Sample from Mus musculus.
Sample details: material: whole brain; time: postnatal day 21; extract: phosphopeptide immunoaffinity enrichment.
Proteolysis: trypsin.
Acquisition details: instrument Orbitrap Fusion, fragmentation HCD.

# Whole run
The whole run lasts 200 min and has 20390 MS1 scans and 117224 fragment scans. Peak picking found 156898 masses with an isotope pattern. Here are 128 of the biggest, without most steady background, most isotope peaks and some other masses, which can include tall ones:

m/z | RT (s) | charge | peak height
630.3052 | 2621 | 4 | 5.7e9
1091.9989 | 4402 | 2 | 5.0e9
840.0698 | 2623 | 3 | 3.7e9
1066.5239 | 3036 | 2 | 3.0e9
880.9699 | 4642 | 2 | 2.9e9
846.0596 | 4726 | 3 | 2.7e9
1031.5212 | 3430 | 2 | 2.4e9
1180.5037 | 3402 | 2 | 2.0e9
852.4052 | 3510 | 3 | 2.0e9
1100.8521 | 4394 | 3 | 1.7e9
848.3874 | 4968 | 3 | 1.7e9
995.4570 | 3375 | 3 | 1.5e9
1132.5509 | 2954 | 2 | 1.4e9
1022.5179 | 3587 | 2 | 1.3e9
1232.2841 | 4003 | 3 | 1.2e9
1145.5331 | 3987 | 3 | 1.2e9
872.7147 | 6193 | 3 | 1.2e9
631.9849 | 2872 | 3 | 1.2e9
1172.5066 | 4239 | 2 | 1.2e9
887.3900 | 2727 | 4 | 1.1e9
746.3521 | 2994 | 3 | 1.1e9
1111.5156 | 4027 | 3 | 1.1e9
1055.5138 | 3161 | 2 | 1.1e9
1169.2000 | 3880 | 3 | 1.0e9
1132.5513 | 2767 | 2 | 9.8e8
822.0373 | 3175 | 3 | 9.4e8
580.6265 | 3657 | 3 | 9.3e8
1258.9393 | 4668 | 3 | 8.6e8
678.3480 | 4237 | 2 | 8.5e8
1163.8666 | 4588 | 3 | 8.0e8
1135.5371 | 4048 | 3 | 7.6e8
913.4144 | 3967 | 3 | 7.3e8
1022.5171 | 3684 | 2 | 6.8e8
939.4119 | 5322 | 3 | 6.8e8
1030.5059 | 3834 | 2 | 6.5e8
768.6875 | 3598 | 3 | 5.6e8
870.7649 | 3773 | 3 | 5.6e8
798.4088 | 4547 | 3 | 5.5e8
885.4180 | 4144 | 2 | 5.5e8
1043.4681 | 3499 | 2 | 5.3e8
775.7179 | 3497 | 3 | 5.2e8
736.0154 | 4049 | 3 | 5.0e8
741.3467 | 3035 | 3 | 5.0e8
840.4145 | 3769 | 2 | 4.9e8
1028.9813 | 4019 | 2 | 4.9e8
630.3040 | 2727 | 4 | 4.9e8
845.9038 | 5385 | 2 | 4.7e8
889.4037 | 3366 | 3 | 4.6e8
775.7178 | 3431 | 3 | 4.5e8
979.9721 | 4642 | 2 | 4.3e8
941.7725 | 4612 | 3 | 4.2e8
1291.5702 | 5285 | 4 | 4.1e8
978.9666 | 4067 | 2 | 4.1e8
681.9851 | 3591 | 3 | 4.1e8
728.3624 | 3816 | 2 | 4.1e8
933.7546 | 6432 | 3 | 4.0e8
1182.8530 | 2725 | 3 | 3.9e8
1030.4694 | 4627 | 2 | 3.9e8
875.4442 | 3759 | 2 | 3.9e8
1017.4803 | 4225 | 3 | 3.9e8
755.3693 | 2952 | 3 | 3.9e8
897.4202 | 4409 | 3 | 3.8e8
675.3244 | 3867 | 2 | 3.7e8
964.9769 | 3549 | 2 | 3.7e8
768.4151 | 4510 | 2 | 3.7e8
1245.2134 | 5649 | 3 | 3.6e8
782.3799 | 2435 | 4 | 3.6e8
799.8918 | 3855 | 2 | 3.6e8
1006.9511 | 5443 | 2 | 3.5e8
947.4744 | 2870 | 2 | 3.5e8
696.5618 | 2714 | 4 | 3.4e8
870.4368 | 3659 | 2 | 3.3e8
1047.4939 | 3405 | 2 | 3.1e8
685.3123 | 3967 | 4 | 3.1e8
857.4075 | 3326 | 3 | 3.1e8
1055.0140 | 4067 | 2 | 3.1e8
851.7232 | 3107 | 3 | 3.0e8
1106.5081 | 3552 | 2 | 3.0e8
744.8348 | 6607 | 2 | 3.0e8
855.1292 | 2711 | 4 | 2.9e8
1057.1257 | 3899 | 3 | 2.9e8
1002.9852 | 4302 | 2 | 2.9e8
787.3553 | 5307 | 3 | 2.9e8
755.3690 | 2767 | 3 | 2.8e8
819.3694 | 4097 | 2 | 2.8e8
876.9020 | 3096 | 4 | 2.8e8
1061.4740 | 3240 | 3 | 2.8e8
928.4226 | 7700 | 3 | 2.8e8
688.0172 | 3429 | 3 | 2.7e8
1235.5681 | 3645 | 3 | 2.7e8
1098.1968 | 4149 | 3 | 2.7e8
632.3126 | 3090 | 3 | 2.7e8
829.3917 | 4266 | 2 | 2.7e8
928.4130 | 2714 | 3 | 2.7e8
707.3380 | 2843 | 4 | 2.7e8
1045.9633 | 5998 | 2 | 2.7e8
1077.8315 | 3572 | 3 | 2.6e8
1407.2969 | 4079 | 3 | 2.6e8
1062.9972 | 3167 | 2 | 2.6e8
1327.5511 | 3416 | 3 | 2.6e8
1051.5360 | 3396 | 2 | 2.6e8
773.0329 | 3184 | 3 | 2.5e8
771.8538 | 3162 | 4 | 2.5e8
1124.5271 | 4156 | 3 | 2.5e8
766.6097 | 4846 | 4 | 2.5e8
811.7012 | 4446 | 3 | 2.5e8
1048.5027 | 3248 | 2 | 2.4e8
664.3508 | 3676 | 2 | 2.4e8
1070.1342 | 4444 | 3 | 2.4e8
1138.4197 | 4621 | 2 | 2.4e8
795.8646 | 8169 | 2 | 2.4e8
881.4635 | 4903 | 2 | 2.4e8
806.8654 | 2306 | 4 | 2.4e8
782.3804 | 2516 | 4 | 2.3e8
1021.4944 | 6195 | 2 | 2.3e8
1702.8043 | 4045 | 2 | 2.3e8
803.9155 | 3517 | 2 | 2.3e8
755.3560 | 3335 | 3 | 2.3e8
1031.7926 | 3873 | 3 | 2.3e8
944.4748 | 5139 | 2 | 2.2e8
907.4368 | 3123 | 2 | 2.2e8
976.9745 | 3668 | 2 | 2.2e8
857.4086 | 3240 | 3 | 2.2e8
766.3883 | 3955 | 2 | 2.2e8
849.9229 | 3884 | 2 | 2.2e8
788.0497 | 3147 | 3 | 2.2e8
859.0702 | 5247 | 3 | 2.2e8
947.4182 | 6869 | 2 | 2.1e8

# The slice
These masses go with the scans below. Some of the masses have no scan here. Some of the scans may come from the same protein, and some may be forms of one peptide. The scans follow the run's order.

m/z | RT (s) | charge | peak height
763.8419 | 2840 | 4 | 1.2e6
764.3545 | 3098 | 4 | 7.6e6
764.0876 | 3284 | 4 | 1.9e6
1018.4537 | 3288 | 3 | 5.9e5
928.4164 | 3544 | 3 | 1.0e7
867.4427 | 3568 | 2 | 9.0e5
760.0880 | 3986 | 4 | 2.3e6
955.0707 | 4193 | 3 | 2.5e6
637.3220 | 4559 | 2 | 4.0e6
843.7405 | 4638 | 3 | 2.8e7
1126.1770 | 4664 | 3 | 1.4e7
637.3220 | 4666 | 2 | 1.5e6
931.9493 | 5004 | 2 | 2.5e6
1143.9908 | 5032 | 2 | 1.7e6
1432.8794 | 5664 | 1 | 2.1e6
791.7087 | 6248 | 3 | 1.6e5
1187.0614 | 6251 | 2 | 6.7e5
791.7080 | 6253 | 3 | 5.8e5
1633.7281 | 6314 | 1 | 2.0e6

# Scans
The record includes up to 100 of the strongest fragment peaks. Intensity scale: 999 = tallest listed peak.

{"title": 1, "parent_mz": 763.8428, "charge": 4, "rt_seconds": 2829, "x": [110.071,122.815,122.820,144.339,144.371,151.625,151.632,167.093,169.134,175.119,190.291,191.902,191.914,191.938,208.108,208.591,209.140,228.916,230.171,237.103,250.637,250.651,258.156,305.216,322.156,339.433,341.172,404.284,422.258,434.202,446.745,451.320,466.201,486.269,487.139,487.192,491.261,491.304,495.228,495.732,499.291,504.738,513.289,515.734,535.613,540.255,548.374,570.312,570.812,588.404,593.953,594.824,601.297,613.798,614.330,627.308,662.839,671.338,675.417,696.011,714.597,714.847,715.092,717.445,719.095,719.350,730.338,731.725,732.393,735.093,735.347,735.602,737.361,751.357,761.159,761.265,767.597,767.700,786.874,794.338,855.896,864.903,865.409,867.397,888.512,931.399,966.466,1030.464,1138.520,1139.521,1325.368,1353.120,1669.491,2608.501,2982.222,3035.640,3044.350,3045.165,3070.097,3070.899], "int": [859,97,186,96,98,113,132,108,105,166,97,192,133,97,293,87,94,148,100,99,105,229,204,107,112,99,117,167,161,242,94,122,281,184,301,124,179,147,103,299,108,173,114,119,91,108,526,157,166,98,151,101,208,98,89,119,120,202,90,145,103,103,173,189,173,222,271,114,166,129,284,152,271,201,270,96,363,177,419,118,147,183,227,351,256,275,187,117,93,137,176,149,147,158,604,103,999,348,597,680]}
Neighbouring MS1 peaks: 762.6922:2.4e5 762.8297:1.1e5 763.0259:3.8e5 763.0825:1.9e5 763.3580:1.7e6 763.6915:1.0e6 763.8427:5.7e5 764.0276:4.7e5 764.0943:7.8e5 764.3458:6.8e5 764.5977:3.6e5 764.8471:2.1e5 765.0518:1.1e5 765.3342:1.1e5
Marked peaks:
- y1, 175.119
- y2, 322.156
- y6, 794.338
- y7, 931.399
- y7²⁺, 466.201
- y8, 1030.464
- y8²⁺, 515.734
- y10²⁺, 613.798
- b1, 404.284
- b3, 588.404
- b4, 717.445
- b6, 888.512
- b7²⁺, 513.289
- b8²⁺, 570.312
- b10²⁺, 671.338
- b11²⁺, 751.357
- b12²⁺, 786.874
- y2-CH4SO, 258.156
- y4-CH4SO, 486.269
- y5-CH4SO, 601.297
- y6-CH4SO, 730.338
- y7-CH4SO, 867.397
- y7-CH4SO²⁺, 434.202
- y8-CH4SO, 966.466
- b14-H3PO4²⁺, 864.903
- H immonium, 110.071
- cleaved tag, 305.216
- b8²⁺+i, 570.812
- b14-H3PO4²⁺+i, 865.409
Proposed sequence: [+304.2071]-VLAENGHNSDC[+57.0215]ASS[+79.9663]PVVHEDVEM[+15.9949]R
Chance of being right: 0.85
Close rivals: [+304.2071]-VLAENGHNSDC[+57.0215]AS[+79.9663]SPVVHEDVEM[+15.9949]R (prob. 0.15)
Positional isomers that this scan does not fully resolve.
Protein: HECT-type E3 ubiquitin transferase (Herc1, E9PZP8)

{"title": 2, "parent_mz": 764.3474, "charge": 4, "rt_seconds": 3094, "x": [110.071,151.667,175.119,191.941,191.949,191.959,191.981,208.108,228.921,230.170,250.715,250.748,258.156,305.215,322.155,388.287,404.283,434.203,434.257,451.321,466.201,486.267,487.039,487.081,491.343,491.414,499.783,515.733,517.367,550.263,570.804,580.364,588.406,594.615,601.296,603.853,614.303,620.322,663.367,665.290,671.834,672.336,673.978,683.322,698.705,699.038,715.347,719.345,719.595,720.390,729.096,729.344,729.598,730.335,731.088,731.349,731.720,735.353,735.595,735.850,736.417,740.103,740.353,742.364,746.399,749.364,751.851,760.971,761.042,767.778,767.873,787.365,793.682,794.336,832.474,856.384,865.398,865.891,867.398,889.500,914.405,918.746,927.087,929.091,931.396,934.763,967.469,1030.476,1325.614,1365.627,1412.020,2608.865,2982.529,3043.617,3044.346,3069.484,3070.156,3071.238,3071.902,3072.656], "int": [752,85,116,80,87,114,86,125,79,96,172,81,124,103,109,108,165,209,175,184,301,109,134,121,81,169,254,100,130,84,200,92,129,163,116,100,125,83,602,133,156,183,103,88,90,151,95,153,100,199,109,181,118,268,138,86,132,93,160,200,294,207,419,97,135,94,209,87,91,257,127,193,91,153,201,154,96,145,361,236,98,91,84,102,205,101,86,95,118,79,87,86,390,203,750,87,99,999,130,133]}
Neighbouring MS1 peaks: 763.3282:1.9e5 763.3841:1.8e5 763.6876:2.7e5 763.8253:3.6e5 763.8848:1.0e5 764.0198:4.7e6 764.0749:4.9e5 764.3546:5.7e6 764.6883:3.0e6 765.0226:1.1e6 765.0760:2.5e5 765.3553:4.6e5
Marked peaks:
- y1, 175.119
- y2, 322.155
- y4, 550.263
- y5, 665.290
- y6, 794.336
- y7, 931.396
- y7²⁺, 466.201
- y8, 1030.476
- y8²⁺, 515.733
- b1, 404.283
- b2, 517.367
- b3, 588.406
- b5, 832.474
- b6, 889.500
- b8²⁺, 570.804
- y2-CH4SO, 258.156
- y4-CH4SO, 486.267
- y5-CH4SO, 601.296
- y6-CH4SO, 730.335
- y7-CH4SO, 867.398
- y7-CH4SO²⁺, 434.203
- b14-H3PO4²⁺, 865.398
- H immonium, 110.071
- cleaved tag, 305.215
Proposed sequence: [+304.2071]-VLAEN[+0.9840]GHNS[+79.9663]DC[+57.0215]ASSPVVHEDVEM[+15.9949]R selected as M+1
Chance of being right: 0.90
Protein: HECT-type E3 ubiquitin transferase (Herc1, E9PZP8)

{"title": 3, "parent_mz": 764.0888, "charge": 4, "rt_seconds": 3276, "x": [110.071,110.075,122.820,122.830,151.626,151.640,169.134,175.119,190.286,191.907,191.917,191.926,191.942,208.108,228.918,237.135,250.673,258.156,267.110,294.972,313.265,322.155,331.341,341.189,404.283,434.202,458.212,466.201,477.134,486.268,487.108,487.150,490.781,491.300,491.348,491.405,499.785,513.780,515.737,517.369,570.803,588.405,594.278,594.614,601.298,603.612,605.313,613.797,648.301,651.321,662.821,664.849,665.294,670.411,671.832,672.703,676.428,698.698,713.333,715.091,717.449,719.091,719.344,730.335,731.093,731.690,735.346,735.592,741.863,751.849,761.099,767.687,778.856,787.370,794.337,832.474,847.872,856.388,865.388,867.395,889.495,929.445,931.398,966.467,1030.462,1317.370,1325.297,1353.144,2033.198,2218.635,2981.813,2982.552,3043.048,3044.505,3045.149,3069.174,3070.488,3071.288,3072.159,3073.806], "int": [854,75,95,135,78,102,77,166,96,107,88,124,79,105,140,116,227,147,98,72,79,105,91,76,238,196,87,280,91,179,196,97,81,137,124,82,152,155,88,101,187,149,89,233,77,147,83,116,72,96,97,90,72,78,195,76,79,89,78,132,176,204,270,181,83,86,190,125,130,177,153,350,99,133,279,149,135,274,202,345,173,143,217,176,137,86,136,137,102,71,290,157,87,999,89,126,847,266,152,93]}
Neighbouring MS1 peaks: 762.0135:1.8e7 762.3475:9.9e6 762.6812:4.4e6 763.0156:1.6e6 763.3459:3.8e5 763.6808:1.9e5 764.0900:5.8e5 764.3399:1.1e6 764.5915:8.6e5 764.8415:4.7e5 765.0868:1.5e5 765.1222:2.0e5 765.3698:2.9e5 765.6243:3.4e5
Relative to scan 1, this peptide measures about 0.98 Da heavier. The peaks in common include scan 1's y1, y2, y6, y7, y7²⁺, y8, y8²⁺ and y10²⁺. Shifted by that mass, divided by the ion's charge: that scan's b6 to 889.495, b7²⁺ to 513.780, b8²⁺ to 570.803.
Marked peaks:
- y1, 175.119
- y2, 322.155
- y5, 665.294
- y6, 794.337
- y7, 931.398
- y7²⁺, 466.201
- y8, 1030.462
- y8²⁺, 515.737
- y10²⁺, 613.797
- b1, 404.283
- b2, 517.369
- b3, 588.405
- b4, 717.449
- b5, 832.474
- b6, 889.495
- b7²⁺, 513.780
- b8²⁺, 570.803
- y2-CH4SO, 258.156
- y4-CH4SO, 486.268
- y5-CH4SO, 601.298
- y6-CH4SO, 730.335
- y7-CH4SO, 867.395
- y7-CH4SO²⁺, 434.202
- y8-CH4SO, 966.467
- y11-H2O²⁺, 648.301
- b9-H3PO4²⁺, 605.313
- b14-H3PO4²⁺, 865.388
- H immonium, 110.071
Proposed sequence: [+304.2071]-VLAEN[+0.9840]GHNS[+79.9663]DC[+57.0215]ASSPVVHEDVEM[+15.9949]R
Chance of being right: 0.90
Protein: HECT-type E3 ubiquitin transferase (Herc1, E9PZP8)

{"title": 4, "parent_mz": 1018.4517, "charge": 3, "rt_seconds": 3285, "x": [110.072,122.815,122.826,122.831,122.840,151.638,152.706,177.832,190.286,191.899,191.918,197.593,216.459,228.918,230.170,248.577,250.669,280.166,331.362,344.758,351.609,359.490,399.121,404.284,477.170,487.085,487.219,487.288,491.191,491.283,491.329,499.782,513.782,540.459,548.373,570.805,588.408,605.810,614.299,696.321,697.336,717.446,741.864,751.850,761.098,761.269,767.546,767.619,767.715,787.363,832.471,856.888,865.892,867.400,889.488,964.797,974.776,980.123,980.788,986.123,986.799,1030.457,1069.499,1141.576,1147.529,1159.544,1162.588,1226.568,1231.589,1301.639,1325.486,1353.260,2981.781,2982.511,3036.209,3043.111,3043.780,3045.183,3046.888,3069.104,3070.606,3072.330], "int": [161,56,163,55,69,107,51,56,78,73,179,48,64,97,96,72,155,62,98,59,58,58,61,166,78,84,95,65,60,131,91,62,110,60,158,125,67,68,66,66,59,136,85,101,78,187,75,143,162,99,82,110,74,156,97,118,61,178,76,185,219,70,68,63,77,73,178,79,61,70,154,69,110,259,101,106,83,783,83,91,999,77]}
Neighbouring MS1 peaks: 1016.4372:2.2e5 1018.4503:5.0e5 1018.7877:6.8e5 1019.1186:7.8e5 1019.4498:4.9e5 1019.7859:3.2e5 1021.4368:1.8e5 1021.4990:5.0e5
Same neutral mass as scan 3, at another charge and at about the same time. The peaks in common include scan 3's b1, b3, b4, b5, b6, b7²⁺, b8²⁺ and y8.
Marked peaks:
- y8, 1030.457
- y10, 1226.568
- b1, 404.284
- b3, 588.408
- b4, 717.446
- b5, 832.471
- b6, 889.488
- b7²⁺, 513.782
- b8²⁺, 570.805
- y7-CH4SO, 867.400
- y10-CH4SO, 1162.588
- H immonium, 110.072
Proposed sequence: [+304.2071]-VLAEN[+0.9840]GHNS[+79.9663]DC[+57.0215]ASSPVVHEDVEM[+15.9949]R
Chance of being right: 0.55
Protein: HECT-type E3 ubiquitin transferase (Herc1, E9PZP8), if the peptide is right

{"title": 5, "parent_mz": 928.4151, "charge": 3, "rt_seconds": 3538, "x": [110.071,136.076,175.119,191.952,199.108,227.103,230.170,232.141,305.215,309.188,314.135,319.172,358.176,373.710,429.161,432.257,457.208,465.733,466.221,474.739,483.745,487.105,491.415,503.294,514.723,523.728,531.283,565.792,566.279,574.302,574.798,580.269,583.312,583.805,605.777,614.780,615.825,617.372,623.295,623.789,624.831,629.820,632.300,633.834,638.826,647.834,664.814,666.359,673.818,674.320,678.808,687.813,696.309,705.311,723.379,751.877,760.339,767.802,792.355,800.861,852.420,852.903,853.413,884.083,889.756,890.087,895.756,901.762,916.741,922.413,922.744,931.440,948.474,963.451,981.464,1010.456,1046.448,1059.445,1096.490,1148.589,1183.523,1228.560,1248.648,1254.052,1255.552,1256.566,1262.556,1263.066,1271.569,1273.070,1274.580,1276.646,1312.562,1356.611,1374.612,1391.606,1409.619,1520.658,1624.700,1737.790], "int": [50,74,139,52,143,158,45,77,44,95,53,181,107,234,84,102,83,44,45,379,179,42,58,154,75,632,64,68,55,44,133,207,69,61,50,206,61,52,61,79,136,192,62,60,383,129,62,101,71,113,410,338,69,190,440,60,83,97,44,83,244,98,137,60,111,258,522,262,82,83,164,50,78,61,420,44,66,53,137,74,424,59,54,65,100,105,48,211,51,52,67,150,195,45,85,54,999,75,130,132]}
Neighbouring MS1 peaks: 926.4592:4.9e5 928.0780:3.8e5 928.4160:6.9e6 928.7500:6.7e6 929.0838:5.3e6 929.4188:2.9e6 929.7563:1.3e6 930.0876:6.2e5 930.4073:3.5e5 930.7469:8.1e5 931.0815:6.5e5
Marked peaks:
- y1, 175.119
- y2, 232.141
- y3, 319.172
- y4, 432.257
- y5, 503.294
- y6, 666.359
- y7, 723.379
- y8, 852.420
- y9, 981.464
- y10, 1096.490
- y11, 1183.523
- y12, 1312.562
- y13, 1409.619
- y13²⁺, 705.311
- y15, 1624.700
- y16, 1737.790
- b3²⁺, 358.176
- b6, 1046.448
- b6²⁺, 523.728
- b7²⁺, 580.269
- b8²⁺, 623.789
- b9, 1374.612
- b9²⁺, 687.813
- b11²⁺, 800.861
- b16²⁺, 1059.445
- y9-H2O, 963.451
- y13-H2O, 1391.606
- y13-H2O²⁺, 696.309
- y14-NH3, 1520.658
- y14-H2O²⁺, 760.339
- b3-H3PO4, 617.372
- b3-H3PO4²⁺, 309.188
- b4-H3PO4²⁺, 373.710
- b5-H2O²⁺, 457.208
- b6-H3PO4, 948.474
- b6-H3PO4²⁺, 474.739
- b6-H2O²⁺, 514.723
- b7-H3PO4²⁺, 531.283
- b8-H3PO4, 1148.589
- b8-H2O, 1228.560
- b8-H3PO4²⁺, 574.798
- b8-H2O²⁺, 614.780
- b9-H3PO4, 1276.646
- b9-H2O, 1356.611
- b9-H3PO4²⁺, 638.826
- b9-H2O²⁺, 678.808
- b11-H3PO4²⁺, 751.877
- b11-NH3²⁺, 792.355
- b13-H3PO4²⁺, 852.903
- b16-H3PO4²⁺, 1010.456
- p-H3PO4³⁺, 895.756
- p-H2O³⁺, 922.413
- p-NH3³⁺, 922.744
- int(PE-CO), 199.108
- int(PE), 227.103
- int(PES), 314.135
- int(PESD), 429.161
- Y immonium, 136.076
- cleaved tag, 305.215
Proposed sequence: [+304.2071]-SRS[+79.9663]ESDLSQPESDEEGYALSGR
Chance of being right: 0.50
Close rivals: [+304.2071]-S[+79.9663]RSESDLSQPESDEEGYALSGR (prob. 0.50)
Positional isomers that this scan does not fully resolve.
Protein: HECT-type E3 ubiquitin transferase (Herc1, E9PZP8)

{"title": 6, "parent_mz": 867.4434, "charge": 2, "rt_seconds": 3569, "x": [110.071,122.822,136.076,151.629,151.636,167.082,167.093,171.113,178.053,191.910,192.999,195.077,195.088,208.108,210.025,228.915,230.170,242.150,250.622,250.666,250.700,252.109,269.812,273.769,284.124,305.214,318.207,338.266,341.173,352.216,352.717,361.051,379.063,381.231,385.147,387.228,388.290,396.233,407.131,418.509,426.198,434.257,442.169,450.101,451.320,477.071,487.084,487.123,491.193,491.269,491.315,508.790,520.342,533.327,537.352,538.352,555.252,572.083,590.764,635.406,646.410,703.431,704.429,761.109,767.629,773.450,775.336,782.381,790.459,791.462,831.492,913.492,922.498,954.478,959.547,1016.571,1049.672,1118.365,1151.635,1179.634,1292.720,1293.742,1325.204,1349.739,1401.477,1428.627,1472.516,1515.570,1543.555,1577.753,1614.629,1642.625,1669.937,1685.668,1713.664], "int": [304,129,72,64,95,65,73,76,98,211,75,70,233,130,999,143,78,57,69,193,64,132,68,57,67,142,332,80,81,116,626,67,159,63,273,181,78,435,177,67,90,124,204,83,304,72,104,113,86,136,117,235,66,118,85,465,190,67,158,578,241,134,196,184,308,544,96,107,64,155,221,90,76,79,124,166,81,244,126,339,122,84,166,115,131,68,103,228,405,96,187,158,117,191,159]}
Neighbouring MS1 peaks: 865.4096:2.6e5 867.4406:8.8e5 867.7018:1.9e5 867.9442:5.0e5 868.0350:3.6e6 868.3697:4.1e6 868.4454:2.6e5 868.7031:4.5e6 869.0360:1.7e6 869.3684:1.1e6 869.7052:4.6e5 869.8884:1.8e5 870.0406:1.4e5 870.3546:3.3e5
Marked peaks:
- y4, 385.147
- y5, 442.169
- y6, 555.252
- y8, 775.336
- b1, 434.257
- b2, 533.327
- b3, 646.410
- b4, 703.431
- b5, 831.492
- b6, 959.547
- b7, 1016.571
- b8, 1179.634
- b9, 1292.720
- b10, 1349.739
- a8, 1151.635
- H immonium, 110.071
- Y immonium, 136.076
- cleaved tag, 305.214
Proposed sequence: [+304.2071]-EVLGQQGYIGHGGD
Chance of being right: 0.99
Protein: Tripartite motif-containing protein 46 (Trim46, Q7TNM2)

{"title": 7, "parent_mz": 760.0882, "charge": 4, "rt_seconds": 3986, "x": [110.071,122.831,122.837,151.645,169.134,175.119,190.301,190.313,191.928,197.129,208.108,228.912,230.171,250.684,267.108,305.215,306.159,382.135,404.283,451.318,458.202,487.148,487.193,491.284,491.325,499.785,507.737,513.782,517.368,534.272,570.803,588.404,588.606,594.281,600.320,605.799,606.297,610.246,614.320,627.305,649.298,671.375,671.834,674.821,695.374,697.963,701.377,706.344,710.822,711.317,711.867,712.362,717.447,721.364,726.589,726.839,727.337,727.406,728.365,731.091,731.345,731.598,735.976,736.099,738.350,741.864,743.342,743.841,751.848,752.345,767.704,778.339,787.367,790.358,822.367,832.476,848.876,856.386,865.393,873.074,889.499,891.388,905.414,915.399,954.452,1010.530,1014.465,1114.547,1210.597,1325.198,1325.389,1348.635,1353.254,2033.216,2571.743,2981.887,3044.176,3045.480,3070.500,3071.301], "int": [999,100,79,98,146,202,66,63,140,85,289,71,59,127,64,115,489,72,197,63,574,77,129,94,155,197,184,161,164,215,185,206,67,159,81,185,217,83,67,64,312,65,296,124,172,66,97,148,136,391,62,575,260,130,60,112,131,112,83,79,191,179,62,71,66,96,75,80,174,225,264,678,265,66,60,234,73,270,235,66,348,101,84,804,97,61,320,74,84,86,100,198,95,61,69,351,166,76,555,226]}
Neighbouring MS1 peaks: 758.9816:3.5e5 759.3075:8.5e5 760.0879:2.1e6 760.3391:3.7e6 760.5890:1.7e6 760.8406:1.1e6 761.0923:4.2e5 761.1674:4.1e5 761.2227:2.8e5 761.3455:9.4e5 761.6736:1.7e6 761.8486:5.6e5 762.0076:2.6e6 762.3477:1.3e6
Relative to scan 3, the neutral mass is about 16.00 Da lighter. The peaks in common include that scan's b2, b3, b4, b5, b6, b7²⁺, b8²⁺ and y1. Shifted by that mass, divided by the ion's charge: scan 3's y2 to 306.159, y5 to 649.298, y6 to 778.339, y7 to 915.399, y7²⁺ to 458.202.
Marked peaks:
- y1, 175.119
- y2, 306.159
- y4, 534.272
- y5, 649.298
- y6, 778.339
- y7, 915.399
- y7²⁺, 458.202
- y8, 1014.465
- y8²⁺, 507.737
- y10, 1210.597
- y10²⁺, 605.799
- b1, 404.283
- b2, 517.368
- b3, 588.404
- b4, 717.447
- b5, 832.476
- b6, 889.499
- b7²⁺, 513.782
- b8²⁺, 570.803
- b14-H3PO4²⁺, 865.393
- int(PV-CO), 169.134
- int(PV), 197.129
- int(HE), 267.108
- int(HED), 382.135
- H immonium, 110.071
- cleaved tag, 305.215
- y10²⁺+i, 606.297
Proposed sequence: [+304.2071]-VLAEN[+0.9840]GHNS[+79.9663]DC[+57.0215]ASSPVVHEDVEMR
Chance of being right: 0.90
Protein: HECT-type E3 ubiquitin transferase (Herc1, E9PZP8)

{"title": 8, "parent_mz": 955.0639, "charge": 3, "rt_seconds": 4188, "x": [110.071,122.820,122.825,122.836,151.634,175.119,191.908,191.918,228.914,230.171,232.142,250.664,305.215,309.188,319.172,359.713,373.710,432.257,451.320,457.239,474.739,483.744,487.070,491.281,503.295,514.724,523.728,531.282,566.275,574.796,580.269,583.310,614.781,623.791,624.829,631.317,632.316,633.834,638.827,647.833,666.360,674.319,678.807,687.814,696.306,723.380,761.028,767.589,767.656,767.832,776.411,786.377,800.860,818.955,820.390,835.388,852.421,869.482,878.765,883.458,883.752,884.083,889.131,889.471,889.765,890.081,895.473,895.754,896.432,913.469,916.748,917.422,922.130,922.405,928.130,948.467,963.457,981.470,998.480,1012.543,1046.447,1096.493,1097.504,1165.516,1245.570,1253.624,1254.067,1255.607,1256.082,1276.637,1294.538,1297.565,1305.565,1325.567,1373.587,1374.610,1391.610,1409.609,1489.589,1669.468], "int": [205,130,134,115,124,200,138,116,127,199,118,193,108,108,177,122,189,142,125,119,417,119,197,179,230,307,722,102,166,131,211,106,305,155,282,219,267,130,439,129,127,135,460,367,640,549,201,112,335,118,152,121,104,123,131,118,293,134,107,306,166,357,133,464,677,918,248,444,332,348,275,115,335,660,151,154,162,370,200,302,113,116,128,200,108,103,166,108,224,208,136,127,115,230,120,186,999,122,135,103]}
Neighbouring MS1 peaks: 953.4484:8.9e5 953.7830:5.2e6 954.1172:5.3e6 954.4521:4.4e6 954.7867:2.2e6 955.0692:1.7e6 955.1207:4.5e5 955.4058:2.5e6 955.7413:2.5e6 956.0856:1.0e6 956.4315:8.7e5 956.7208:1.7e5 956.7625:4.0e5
Marked peaks:
- y1, 175.119
- y2, 232.142
- y3, 319.172
- y4, 432.257
- y5, 503.295
- y6, 666.360
- y7, 723.380
- y8, 852.421
- y9, 981.470
- y10, 1096.493
- y13, 1489.589
- b6, 1046.447
- b6²⁺, 523.728
- b7²⁺, 580.269
- b8²⁺, 623.791
- b9, 1374.610
- b9²⁺, 687.814
- b11²⁺, 800.860
- y8-NH3, 835.388
- y9-H2O, 963.457
- y11-H3PO4, 1165.516
- y13-H3PO4, 1391.610
- y13-H3PO4²⁺, 696.306
- b3-H3PO4²⁺, 309.188
- b4-H3PO4²⁺, 373.710
- b6-H3PO4, 948.467
- b6-H3PO4²⁺, 474.739
- b6-H2O²⁺, 514.724
- b7-H3PO4²⁺, 531.282
- b8-H3PO4²⁺, 574.796
- b8-H2O²⁺, 614.781
- b9-H3PO4, 1276.637
- b9-H3PO4²⁺, 638.827
- b9-H2O²⁺, 678.807
- p-H3PO4³⁺, 922.405
- cleaved tag, 305.215
- y10+i, 1097.504
Proposed sequence: [+304.2071]-S[+79.9663]RSESDLSQPES[+79.9663]DEEGYALSGR
Chance of being right: 0.60
Close rivals: [+304.2071]-SRS[+79.9663]ESDLSQPES[+79.9663]DEEGYALSGR (prob. 0.25)
Positional isomers that this scan does not fully resolve.
Protein: HECT-type E3 ubiquitin transferase (Herc1, E9PZP8)

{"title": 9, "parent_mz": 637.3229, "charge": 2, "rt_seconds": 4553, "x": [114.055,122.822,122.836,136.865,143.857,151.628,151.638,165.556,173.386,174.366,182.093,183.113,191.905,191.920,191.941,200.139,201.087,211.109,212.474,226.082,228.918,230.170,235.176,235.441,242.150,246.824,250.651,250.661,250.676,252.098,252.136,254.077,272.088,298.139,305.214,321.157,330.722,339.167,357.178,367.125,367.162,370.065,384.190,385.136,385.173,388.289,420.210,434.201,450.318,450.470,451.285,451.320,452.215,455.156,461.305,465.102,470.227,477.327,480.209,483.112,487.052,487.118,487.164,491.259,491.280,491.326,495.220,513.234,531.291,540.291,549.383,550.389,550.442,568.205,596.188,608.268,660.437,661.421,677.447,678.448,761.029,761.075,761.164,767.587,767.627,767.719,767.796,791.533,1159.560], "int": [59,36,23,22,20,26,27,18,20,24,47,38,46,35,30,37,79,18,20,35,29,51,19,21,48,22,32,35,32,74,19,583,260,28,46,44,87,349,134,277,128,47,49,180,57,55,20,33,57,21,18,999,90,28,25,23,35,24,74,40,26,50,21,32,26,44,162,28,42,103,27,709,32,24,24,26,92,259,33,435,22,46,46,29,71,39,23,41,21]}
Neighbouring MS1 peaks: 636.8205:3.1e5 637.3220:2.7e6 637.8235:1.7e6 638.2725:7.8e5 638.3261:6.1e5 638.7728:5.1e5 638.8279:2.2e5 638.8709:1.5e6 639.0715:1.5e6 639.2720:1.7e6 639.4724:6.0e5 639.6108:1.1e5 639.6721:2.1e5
Marked peaks:
- y1, 451.320
- y2, 550.389
- y3, 678.448
- y4, 791.533
- b1, 114.055
- b2, 201.087
- b4, 483.112
- y3-H2O, 660.437
- y3-NH3, 661.421
- b4-H3PO4, 385.136
- b4-H2O, 465.102
- int(DIQ), 357.178
- int(SS[+79.9663]D), 370.065
- cleaved tag, 305.214
Proposed sequence: [+42.0106]-ASS[+79.9663]DIQVK[+304.2071]
Chance of being right: 0.95
Protein: Stathmin (Stmn1, P54227)

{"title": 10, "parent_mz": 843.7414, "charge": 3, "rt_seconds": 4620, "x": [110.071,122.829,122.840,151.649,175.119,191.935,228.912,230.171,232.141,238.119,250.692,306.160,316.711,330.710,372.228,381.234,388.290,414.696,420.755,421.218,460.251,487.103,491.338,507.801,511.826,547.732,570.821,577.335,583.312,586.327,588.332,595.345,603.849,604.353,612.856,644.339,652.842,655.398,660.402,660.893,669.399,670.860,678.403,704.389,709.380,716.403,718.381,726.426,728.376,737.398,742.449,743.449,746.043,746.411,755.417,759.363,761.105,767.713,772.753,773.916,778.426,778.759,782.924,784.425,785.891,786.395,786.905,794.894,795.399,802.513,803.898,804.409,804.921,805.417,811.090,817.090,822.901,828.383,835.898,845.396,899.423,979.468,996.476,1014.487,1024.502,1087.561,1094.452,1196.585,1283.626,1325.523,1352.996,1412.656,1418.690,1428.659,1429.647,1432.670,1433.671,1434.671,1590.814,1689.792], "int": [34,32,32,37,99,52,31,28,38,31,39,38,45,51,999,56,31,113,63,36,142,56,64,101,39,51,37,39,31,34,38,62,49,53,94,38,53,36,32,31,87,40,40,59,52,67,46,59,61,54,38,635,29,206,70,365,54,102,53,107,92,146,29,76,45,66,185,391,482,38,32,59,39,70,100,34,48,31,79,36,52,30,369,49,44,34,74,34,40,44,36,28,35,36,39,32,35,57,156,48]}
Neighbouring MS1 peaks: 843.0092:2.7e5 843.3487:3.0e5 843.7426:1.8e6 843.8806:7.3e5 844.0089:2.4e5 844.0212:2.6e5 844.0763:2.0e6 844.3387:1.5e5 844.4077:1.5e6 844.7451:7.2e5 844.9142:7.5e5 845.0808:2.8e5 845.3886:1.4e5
Marked peaks:
- y1, 175.119
- y2, 232.141
- y4, 460.251
- y7, 759.363
- y10, 1094.452
- y10²⁺, 547.732
- b3, 660.402
- b3²⁺, 330.710
- b4²⁺, 421.218
- b10²⁺, 718.381
- y8-H3PO4, 828.383
- y8-H3PO4²⁺, 414.696
- y9-H3PO4, 899.423
- y10-H3PO4, 996.476
- y12-H3PO4, 1196.585
- y13-H3PO4, 1283.626
- y16-H3PO4, 1590.814
- y16-H2O²⁺, 835.898
- b4-H3PO4, 743.449
- b4-H3PO4²⁺, 372.228
- b5-H3PO4²⁺, 420.755
- b9-H3PO4²⁺, 612.856
- b9-H2O²⁺, 652.842
- b10-H3PO4²⁺, 669.399
- b10-H2O²⁺, 709.380
- p-H3PO4³⁺, 811.090
- int(PPISSL), 595.345
Proposed sequence: [+304.2071]-RAQT[+79.9663]PPISSLPAS[+79.9663]PSDEVGR
Chance of being right: 0.99
Protein: HECT-type E3 ubiquitin transferase (Herc1, E9PZP8)

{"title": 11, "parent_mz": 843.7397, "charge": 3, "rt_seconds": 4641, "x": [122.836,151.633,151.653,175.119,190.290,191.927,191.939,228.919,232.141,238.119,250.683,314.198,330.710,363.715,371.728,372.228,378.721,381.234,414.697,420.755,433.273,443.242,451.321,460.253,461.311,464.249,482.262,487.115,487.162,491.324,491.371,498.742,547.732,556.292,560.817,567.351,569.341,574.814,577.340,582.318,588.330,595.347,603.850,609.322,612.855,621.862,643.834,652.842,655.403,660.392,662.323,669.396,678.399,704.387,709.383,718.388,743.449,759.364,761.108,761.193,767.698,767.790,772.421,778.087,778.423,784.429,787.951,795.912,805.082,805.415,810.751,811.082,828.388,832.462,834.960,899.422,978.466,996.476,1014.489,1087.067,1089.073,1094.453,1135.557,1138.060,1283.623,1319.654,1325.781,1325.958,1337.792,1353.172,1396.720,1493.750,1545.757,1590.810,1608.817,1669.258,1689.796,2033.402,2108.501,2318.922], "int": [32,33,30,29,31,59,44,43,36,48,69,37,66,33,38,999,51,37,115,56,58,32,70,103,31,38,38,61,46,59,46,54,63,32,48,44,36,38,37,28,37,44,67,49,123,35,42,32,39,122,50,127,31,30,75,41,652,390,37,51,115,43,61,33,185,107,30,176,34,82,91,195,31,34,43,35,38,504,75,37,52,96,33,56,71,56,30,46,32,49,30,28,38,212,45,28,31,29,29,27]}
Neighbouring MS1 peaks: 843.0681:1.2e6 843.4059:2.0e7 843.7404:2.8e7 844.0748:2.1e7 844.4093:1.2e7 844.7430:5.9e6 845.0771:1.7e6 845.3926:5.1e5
The same precursor as scan 10 and at about the same time. The peaks in common include scan 10's b3²⁺, b10²⁺, y1, y2, y4, y7, y10 and y10²⁺.
Marked peaks:
- y1, 175.119
- y2, 232.141
- y4, 460.253
- y7, 759.364
- y10, 1094.453
- y10²⁺, 547.732
- b1, 461.311
- b3²⁺, 330.710
- b7²⁺, 574.814
- b10²⁺, 718.388
- y8-H3PO4, 828.388
- y8-H3PO4²⁺, 414.697
- y9-H3PO4, 899.422
- y10-H3PO4, 996.476
- y10-H3PO4²⁺, 498.742
- y13-H3PO4, 1283.623
- y14-H3PO4, 1396.720
- y15-H3PO4, 1493.750
- y16-H3PO4, 1590.810
- y16-H3PO4²⁺, 795.912
- b4-H3PO4, 743.449
- b4-H3PO4²⁺, 372.228
- b5-H3PO4²⁺, 420.755
- b8-H3PO4²⁺, 569.341
- b8-H2O²⁺, 609.322
- b9-H3PO4²⁺, 612.855
- b9-H2O²⁺, 652.842
- b10-H3PO4, 1337.792
- b10-H3PO4²⁺, 669.396
- b10-H2O²⁺, 709.383
- p-H3PO4³⁺, 811.082
- int(PPISS), 482.262
- int(PPISSL), 595.347
Proposed sequence: [+304.2071]-RAQT[+79.9663]PPISSLPAS[+79.9663]PSDEVGR
Chance of being right: 0.99
Protein: HECT-type E3 ubiquitin transferase (Herc1, E9PZP8)

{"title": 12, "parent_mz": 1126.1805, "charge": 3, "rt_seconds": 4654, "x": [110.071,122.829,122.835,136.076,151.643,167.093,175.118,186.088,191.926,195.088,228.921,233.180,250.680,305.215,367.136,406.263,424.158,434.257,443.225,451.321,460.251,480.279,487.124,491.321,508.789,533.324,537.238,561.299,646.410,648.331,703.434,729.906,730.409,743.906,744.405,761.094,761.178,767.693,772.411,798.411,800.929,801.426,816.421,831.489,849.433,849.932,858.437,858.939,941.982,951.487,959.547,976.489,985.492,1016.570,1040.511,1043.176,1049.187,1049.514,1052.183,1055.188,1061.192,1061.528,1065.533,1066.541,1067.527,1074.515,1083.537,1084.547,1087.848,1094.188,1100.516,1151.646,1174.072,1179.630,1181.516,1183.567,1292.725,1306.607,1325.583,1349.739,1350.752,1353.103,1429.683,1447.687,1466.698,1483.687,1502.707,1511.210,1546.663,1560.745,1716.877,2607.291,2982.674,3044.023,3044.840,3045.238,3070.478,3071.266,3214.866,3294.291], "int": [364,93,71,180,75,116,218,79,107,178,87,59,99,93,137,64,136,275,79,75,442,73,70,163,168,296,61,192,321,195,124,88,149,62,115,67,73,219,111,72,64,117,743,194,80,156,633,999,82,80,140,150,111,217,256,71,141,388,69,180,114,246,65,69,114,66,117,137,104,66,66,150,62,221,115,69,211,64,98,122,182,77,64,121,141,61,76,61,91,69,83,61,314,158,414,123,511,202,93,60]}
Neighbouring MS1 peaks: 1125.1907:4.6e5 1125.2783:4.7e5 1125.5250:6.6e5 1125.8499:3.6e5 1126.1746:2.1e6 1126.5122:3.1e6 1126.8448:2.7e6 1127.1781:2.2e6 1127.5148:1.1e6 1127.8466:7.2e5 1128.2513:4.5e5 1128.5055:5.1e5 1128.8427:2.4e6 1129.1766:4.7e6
Relative to scan 6, the neutral mass is about 1642.65 Da heavier. Shared peaks include that scan's b3, b4, b5, b6, b7, b8, b9 and b10.
Marked peaks:
- y1, 175.118
- y4, 460.251
- y5, 561.299
- y6, 648.331
- y8, 816.421
- y11, 1181.516
- b1, 434.257
- b2, 533.324
- b3, 646.410
- b4, 703.434
- b5, 831.489
- b6, 959.547
- b7, 1016.570
- b8, 1179.630
- b9, 1292.725
- b10, 1349.739
- b11²⁺, 743.906
- b12²⁺, 772.411
- b13²⁺, 800.929
- b14²⁺, 858.437
- y4-NH3, 443.225
- y8-H2O, 798.411
- y11-H3PO4, 1083.537
- b14-H2O²⁺, 849.433
- b14-NH3²⁺, 849.932
- b18-H3PO4²⁺, 1049.514
- a1, 406.263
- int(GH-CO), 167.093
- int(GQ), 186.088
- int(GH), 195.088
- int(HGGD), 367.136
- H immonium, 110.071
- Y immonium, 136.076
- cleaved tag, 305.215
- b13²⁺+i, 801.426
- b14²⁺+i, 858.939
- y11-H3PO4+i, 1084.547
- b10+i, 1350.752
Proposed sequence: [+304.2071]-EVLGQQGYIGHGGDPSS[+79.9663]EPTS[+79.9663]PASTPSTR
Chance of being right: 0.50
Close rivals: [+304.2071]-EVLGQQGYIGHGGDPSS[+79.9663]EPT[+79.9663]SPASTPSTR (prob. 0.20); [+304.2071]-EVLGQQGYIGHGGDPS[+79.9663]SEPTS[+79.9663]PASTPSTR (prob. 0.15); [+304.2071]-EVLGQQGYIGHGGDPS[+79.9663]SEPT[+79.9663]SPASTPSTR (prob. 0.05)
Positional isomers that this scan does not fully resolve.
Protein: Tripartite motif-containing protein 46 (Trim46, Q7TNM2)

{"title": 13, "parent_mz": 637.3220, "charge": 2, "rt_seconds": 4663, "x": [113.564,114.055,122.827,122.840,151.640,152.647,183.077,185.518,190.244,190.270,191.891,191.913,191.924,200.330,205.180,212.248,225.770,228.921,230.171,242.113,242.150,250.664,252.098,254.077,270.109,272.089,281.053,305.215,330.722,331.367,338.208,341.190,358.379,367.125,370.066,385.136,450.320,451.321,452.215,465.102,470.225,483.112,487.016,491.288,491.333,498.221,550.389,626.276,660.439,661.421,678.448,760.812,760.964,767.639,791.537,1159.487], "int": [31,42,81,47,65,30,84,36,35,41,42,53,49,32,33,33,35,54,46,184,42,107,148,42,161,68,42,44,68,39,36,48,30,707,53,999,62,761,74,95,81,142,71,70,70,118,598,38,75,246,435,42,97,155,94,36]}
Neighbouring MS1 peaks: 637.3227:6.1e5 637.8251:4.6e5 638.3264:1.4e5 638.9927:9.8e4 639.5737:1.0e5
The same precursor as scan 9, but 2 min later. A modification may sit on another residue here, which would move the fragments between the two sites. Shared peaks include scan 9's b1, b4, y1, y2, y3 and y4.
Marked peaks:
- y1, 451.321
- y2, 550.389
- y3, 678.448
- y4, 791.537
- b1, 114.055
- b2, 281.053
- b4, 483.112
- y3-H2O, 660.439
- y3-NH3, 661.421
- b2-H3PO4, 183.077
- b3-H3PO4, 270.109
- b4-H3PO4, 385.136
- b4-H2O, 465.102
- b5-H3PO4, 498.221
- b6-H3PO4, 626.276
- int(IQ), 242.150
- int(S[+79.9663]SD), 370.066
- cleaved tag, 305.215
Proposed sequence: [+42.0106]-AS[+79.9663]SDIQVK[+304.2071]
Chance of being right: 0.95
Protein: Stathmin (Stmn1, P54227)

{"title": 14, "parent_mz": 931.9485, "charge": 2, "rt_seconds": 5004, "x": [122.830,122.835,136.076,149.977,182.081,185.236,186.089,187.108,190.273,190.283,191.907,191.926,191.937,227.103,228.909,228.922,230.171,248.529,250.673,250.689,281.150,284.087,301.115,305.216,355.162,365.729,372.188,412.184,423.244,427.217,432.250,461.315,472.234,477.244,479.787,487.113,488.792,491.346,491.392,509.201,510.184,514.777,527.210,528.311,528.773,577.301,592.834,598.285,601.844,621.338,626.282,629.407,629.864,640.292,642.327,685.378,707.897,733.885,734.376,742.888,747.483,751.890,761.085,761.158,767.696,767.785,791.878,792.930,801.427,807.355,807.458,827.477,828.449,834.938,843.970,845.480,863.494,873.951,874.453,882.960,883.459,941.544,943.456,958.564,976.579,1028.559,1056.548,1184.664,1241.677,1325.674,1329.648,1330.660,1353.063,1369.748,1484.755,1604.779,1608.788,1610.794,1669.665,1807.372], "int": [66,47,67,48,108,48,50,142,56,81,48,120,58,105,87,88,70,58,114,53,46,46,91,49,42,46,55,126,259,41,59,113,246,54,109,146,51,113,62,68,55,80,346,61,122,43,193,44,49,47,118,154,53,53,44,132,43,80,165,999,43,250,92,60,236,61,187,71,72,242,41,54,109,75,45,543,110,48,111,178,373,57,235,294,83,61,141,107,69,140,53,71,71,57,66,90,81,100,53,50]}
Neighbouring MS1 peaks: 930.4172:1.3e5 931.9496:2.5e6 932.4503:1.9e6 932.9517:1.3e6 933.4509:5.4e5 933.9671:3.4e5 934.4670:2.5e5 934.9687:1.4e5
Marked peaks:
- y1, 182.081
- y2, 281.150
- y7, 807.355
- b1, 461.315
- b5, 943.456
- b6, 1056.548
- b6²⁺, 528.773
- b7²⁺, 577.301
- b11²⁺, 791.878
- b3-H3PO4, 629.407
- b5-H3PO4, 845.480
- b6-H3PO4, 958.564
- b6-H3PO4²⁺, 479.787
- b7-H3PO4²⁺, 528.311
- b8-H3PO4, 1184.664
- b8-H3PO4²⁺, 592.834
- b9-H3PO4, 1241.677
- b9-H3PO4²⁺, 621.338
- b10-H3PO4, 1369.748
- b10-H3PO4²⁺, 685.378
- b11-H3PO4, 1484.755
- b11-H3PO4²⁺, 742.888
- p-H3PO4²⁺, 882.960
- int(GQ), 186.089
- int(PE), 227.103
- int(GQD), 301.115
- int(PEGQ), 412.184
- int(TDLP), 427.217
- int(PEGQD), 527.210
- int(PEGQDV), 626.282
- Y immonium, 136.076
- cleaved tag, 305.216
- p-H3PO4²⁺+i, 883.459
Proposed sequence: [+304.2071]-RVS[+79.9663]TDLPEGQDVY
Chance of being right: 0.85
Close rivals: [+304.2071]-RVST[+79.9663]DLPEGQDVY (prob. 0.15)
Positional isomers that this scan does not fully resolve.
Protein: HECT-type E3 ubiquitin transferase (Herc1, E9PZP8)

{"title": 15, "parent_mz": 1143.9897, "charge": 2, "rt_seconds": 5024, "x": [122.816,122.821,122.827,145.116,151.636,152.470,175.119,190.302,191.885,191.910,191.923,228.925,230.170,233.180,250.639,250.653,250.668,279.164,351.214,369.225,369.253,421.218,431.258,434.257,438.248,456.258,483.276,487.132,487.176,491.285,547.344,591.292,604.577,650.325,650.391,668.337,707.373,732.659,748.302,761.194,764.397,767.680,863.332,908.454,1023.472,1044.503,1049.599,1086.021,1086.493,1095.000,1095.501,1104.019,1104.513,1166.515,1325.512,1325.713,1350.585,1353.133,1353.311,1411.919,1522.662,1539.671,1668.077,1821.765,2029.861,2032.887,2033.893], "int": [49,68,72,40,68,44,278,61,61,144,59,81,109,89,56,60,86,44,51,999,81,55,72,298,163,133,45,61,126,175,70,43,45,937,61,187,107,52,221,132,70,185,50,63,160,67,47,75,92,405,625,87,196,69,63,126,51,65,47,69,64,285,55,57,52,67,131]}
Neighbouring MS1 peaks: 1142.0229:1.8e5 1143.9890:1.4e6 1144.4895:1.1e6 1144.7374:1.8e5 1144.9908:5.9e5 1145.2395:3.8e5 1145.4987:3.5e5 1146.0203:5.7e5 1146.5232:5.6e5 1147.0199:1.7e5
Marked peaks:
- y1, 175.119
- y3, 369.225
- y6, 748.302
- y7, 863.332
- b1, 434.257
- b2, 547.344
- b3, 707.373
- b4, 764.397
- b6, 908.454
- b7, 1023.472
- b11, 1539.671
- y3-H2O, 351.214
- y4-H3PO4, 438.248
- y6-H3PO4, 650.325
- y10-H3PO4, 1166.515
- p-H3PO4²⁺, 1095.000
- p-H3PO4²⁺+i, 1095.501
Proposed sequence: [+304.2071]-ELC[+57.0215]GGSDNTWDPDS[+79.9663]PPR
Chance of being right: 0.99
Protein: Ankyrin repeat domain-containing protein 34B (Ankrd34b, Q3UUF8)

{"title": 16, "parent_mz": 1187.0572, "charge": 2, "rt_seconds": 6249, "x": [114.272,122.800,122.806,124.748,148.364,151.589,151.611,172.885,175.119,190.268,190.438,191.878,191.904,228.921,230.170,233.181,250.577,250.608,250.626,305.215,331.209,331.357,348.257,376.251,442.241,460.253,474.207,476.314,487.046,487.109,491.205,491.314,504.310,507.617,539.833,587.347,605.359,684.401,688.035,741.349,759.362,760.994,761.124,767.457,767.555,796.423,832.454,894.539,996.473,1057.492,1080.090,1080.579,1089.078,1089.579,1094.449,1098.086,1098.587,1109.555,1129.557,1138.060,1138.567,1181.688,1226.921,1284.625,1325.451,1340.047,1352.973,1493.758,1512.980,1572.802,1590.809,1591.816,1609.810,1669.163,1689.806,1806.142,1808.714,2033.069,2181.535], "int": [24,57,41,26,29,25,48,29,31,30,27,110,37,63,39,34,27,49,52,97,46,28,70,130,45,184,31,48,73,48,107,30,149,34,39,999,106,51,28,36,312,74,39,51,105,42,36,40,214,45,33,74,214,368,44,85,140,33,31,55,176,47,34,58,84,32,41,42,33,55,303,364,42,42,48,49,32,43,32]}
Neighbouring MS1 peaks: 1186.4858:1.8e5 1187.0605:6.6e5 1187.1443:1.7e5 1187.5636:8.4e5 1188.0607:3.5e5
Against scan 11, this peptide measures about 156.10 Da lighter. The peaks in common include that scan's y1, y4, y7 and y10.
Marked peaks:
- y1, 175.119
- y3, 331.209
- y4, 460.253
- y7, 759.362
- y10, 1094.449
- b1, 376.251
- b2, 504.310
- y4-H2O, 442.241
- y7-H2O, 741.349
- y10-H3PO4, 996.473
- y11-H3PO4, 1109.555
- y15-H3PO4, 1493.758
- y16-H3PO4, 1590.809
- b3-H3PO4, 587.347
- b4-H3PO4, 684.401
- b6-H3PO4, 894.539
- b9-H3PO4, 1181.688
- a1, 348.257
- a2, 476.314
- p-H3PO4²⁺, 1138.060
- cleaved tag, 305.215
- y16-H3PO4+i, 1591.816
Proposed sequence: [+304.2071]-AQT[+79.9663]PPISSLPAS[+79.9663]PSDEVGR
Chance of being right: 0.98
Protein: HECT-type E3 ubiquitin transferase (Herc1, E9PZP8)

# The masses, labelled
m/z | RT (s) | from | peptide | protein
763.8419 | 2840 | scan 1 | [+304.2071]-VLAENGHNSDC[+57.0215]ASS[+79.9663]PVVHEDVEM[+15.9949]R (site uncertain) | Herc1
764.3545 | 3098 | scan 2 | [+304.2071]-VLAEN[+0.9840]GHNS[+79.9663]DC[+57.0215]ASSPVVHEDVEM[+15.9949]R selected as M+1 | Herc1
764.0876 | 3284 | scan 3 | [+304.2071]-VLAEN[+0.9840]GHNS[+79.9663]DC[+57.0215]ASSPVVHEDVEM[+15.9949]R | Herc1
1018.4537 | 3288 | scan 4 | [+304.2071]-VLAEN[+0.9840]GHNS[+79.9663]DC[+57.0215]ASSPVVHEDVEM[+15.9949]R (uncertain) | Herc1, if the peptide is right
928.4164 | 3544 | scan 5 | [+304.2071]-SRS[+79.9663]ESDLSQPESDEEGYALSGR (site uncertain) | Herc1
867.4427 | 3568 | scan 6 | [+304.2071]-EVLGQQGYIGHGGD | Trim46
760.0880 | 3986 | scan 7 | [+304.2071]-VLAEN[+0.9840]GHNS[+79.9663]DC[+57.0215]ASSPVVHEDVEMR | Herc1
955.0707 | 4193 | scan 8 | [+304.2071]-S[+79.9663]RSESDLSQPES[+79.9663]DEEGYALSGR (site uncertain) | Herc1
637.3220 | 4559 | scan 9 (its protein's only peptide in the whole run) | [+42.0106]-ASS[+79.9663]DIQVK[+304.2071] | Stmn1 (rests on one peptide)
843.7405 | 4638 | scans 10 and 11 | [+304.2071]-RAQT[+79.9663]PPISSLPAS[+79.9663]PSDEVGR | Herc1
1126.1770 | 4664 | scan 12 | [+304.2071]-EVLGQQGYIGHGGDPSS[+79.9663]EPTS[+79.9663]PASTPSTR (site uncertain) | Trim46
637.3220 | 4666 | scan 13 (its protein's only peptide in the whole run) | [+42.0106]-AS[+79.9663]SDIQVK[+304.2071] | Stmn1 (rests on one peptide)
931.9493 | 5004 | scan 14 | [+304.2071]-RVS[+79.9663]TDLPEGQDVY (site uncertain) | Herc1
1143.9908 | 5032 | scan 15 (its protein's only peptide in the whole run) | [+304.2071]-ELC[+57.0215]GGSDNTWDPDS[+79.9663]PPR | Ankrd34b (rests on one peptide)
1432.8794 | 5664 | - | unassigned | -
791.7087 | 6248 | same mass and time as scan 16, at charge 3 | [+304.2071]-AQT[+79.9663]PPISSLPAS[+79.9663]PSDEVGR | Herc1
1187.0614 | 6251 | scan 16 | [+304.2071]-AQT[+79.9663]PPISSLPAS[+79.9663]PSDEVGR | Herc1
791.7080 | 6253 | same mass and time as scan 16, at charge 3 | [+304.2071]-AQT[+79.9663]PPISSLPAS[+79.9663]PSDEVGR | Herc1
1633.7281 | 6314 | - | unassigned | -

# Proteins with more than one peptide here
- Scans 1, 2, 3, 5, 7, 8, 10, 11, 14 and 16: 5 peptides of HECT-type E3 ubiquitin transferase (Herc1, E9PZP8). These scans cover residues 1426-1438, 1510-1531, 2535-2558 and 2696-2715 of its 4859 residues. Scan 4 may belong here too.
- Scans 6 and 12: 2 peptides of Tripartite motif-containing protein 46 (Trim46, Q7TNM2). These scans cover residues 59-87 of its 759 residues.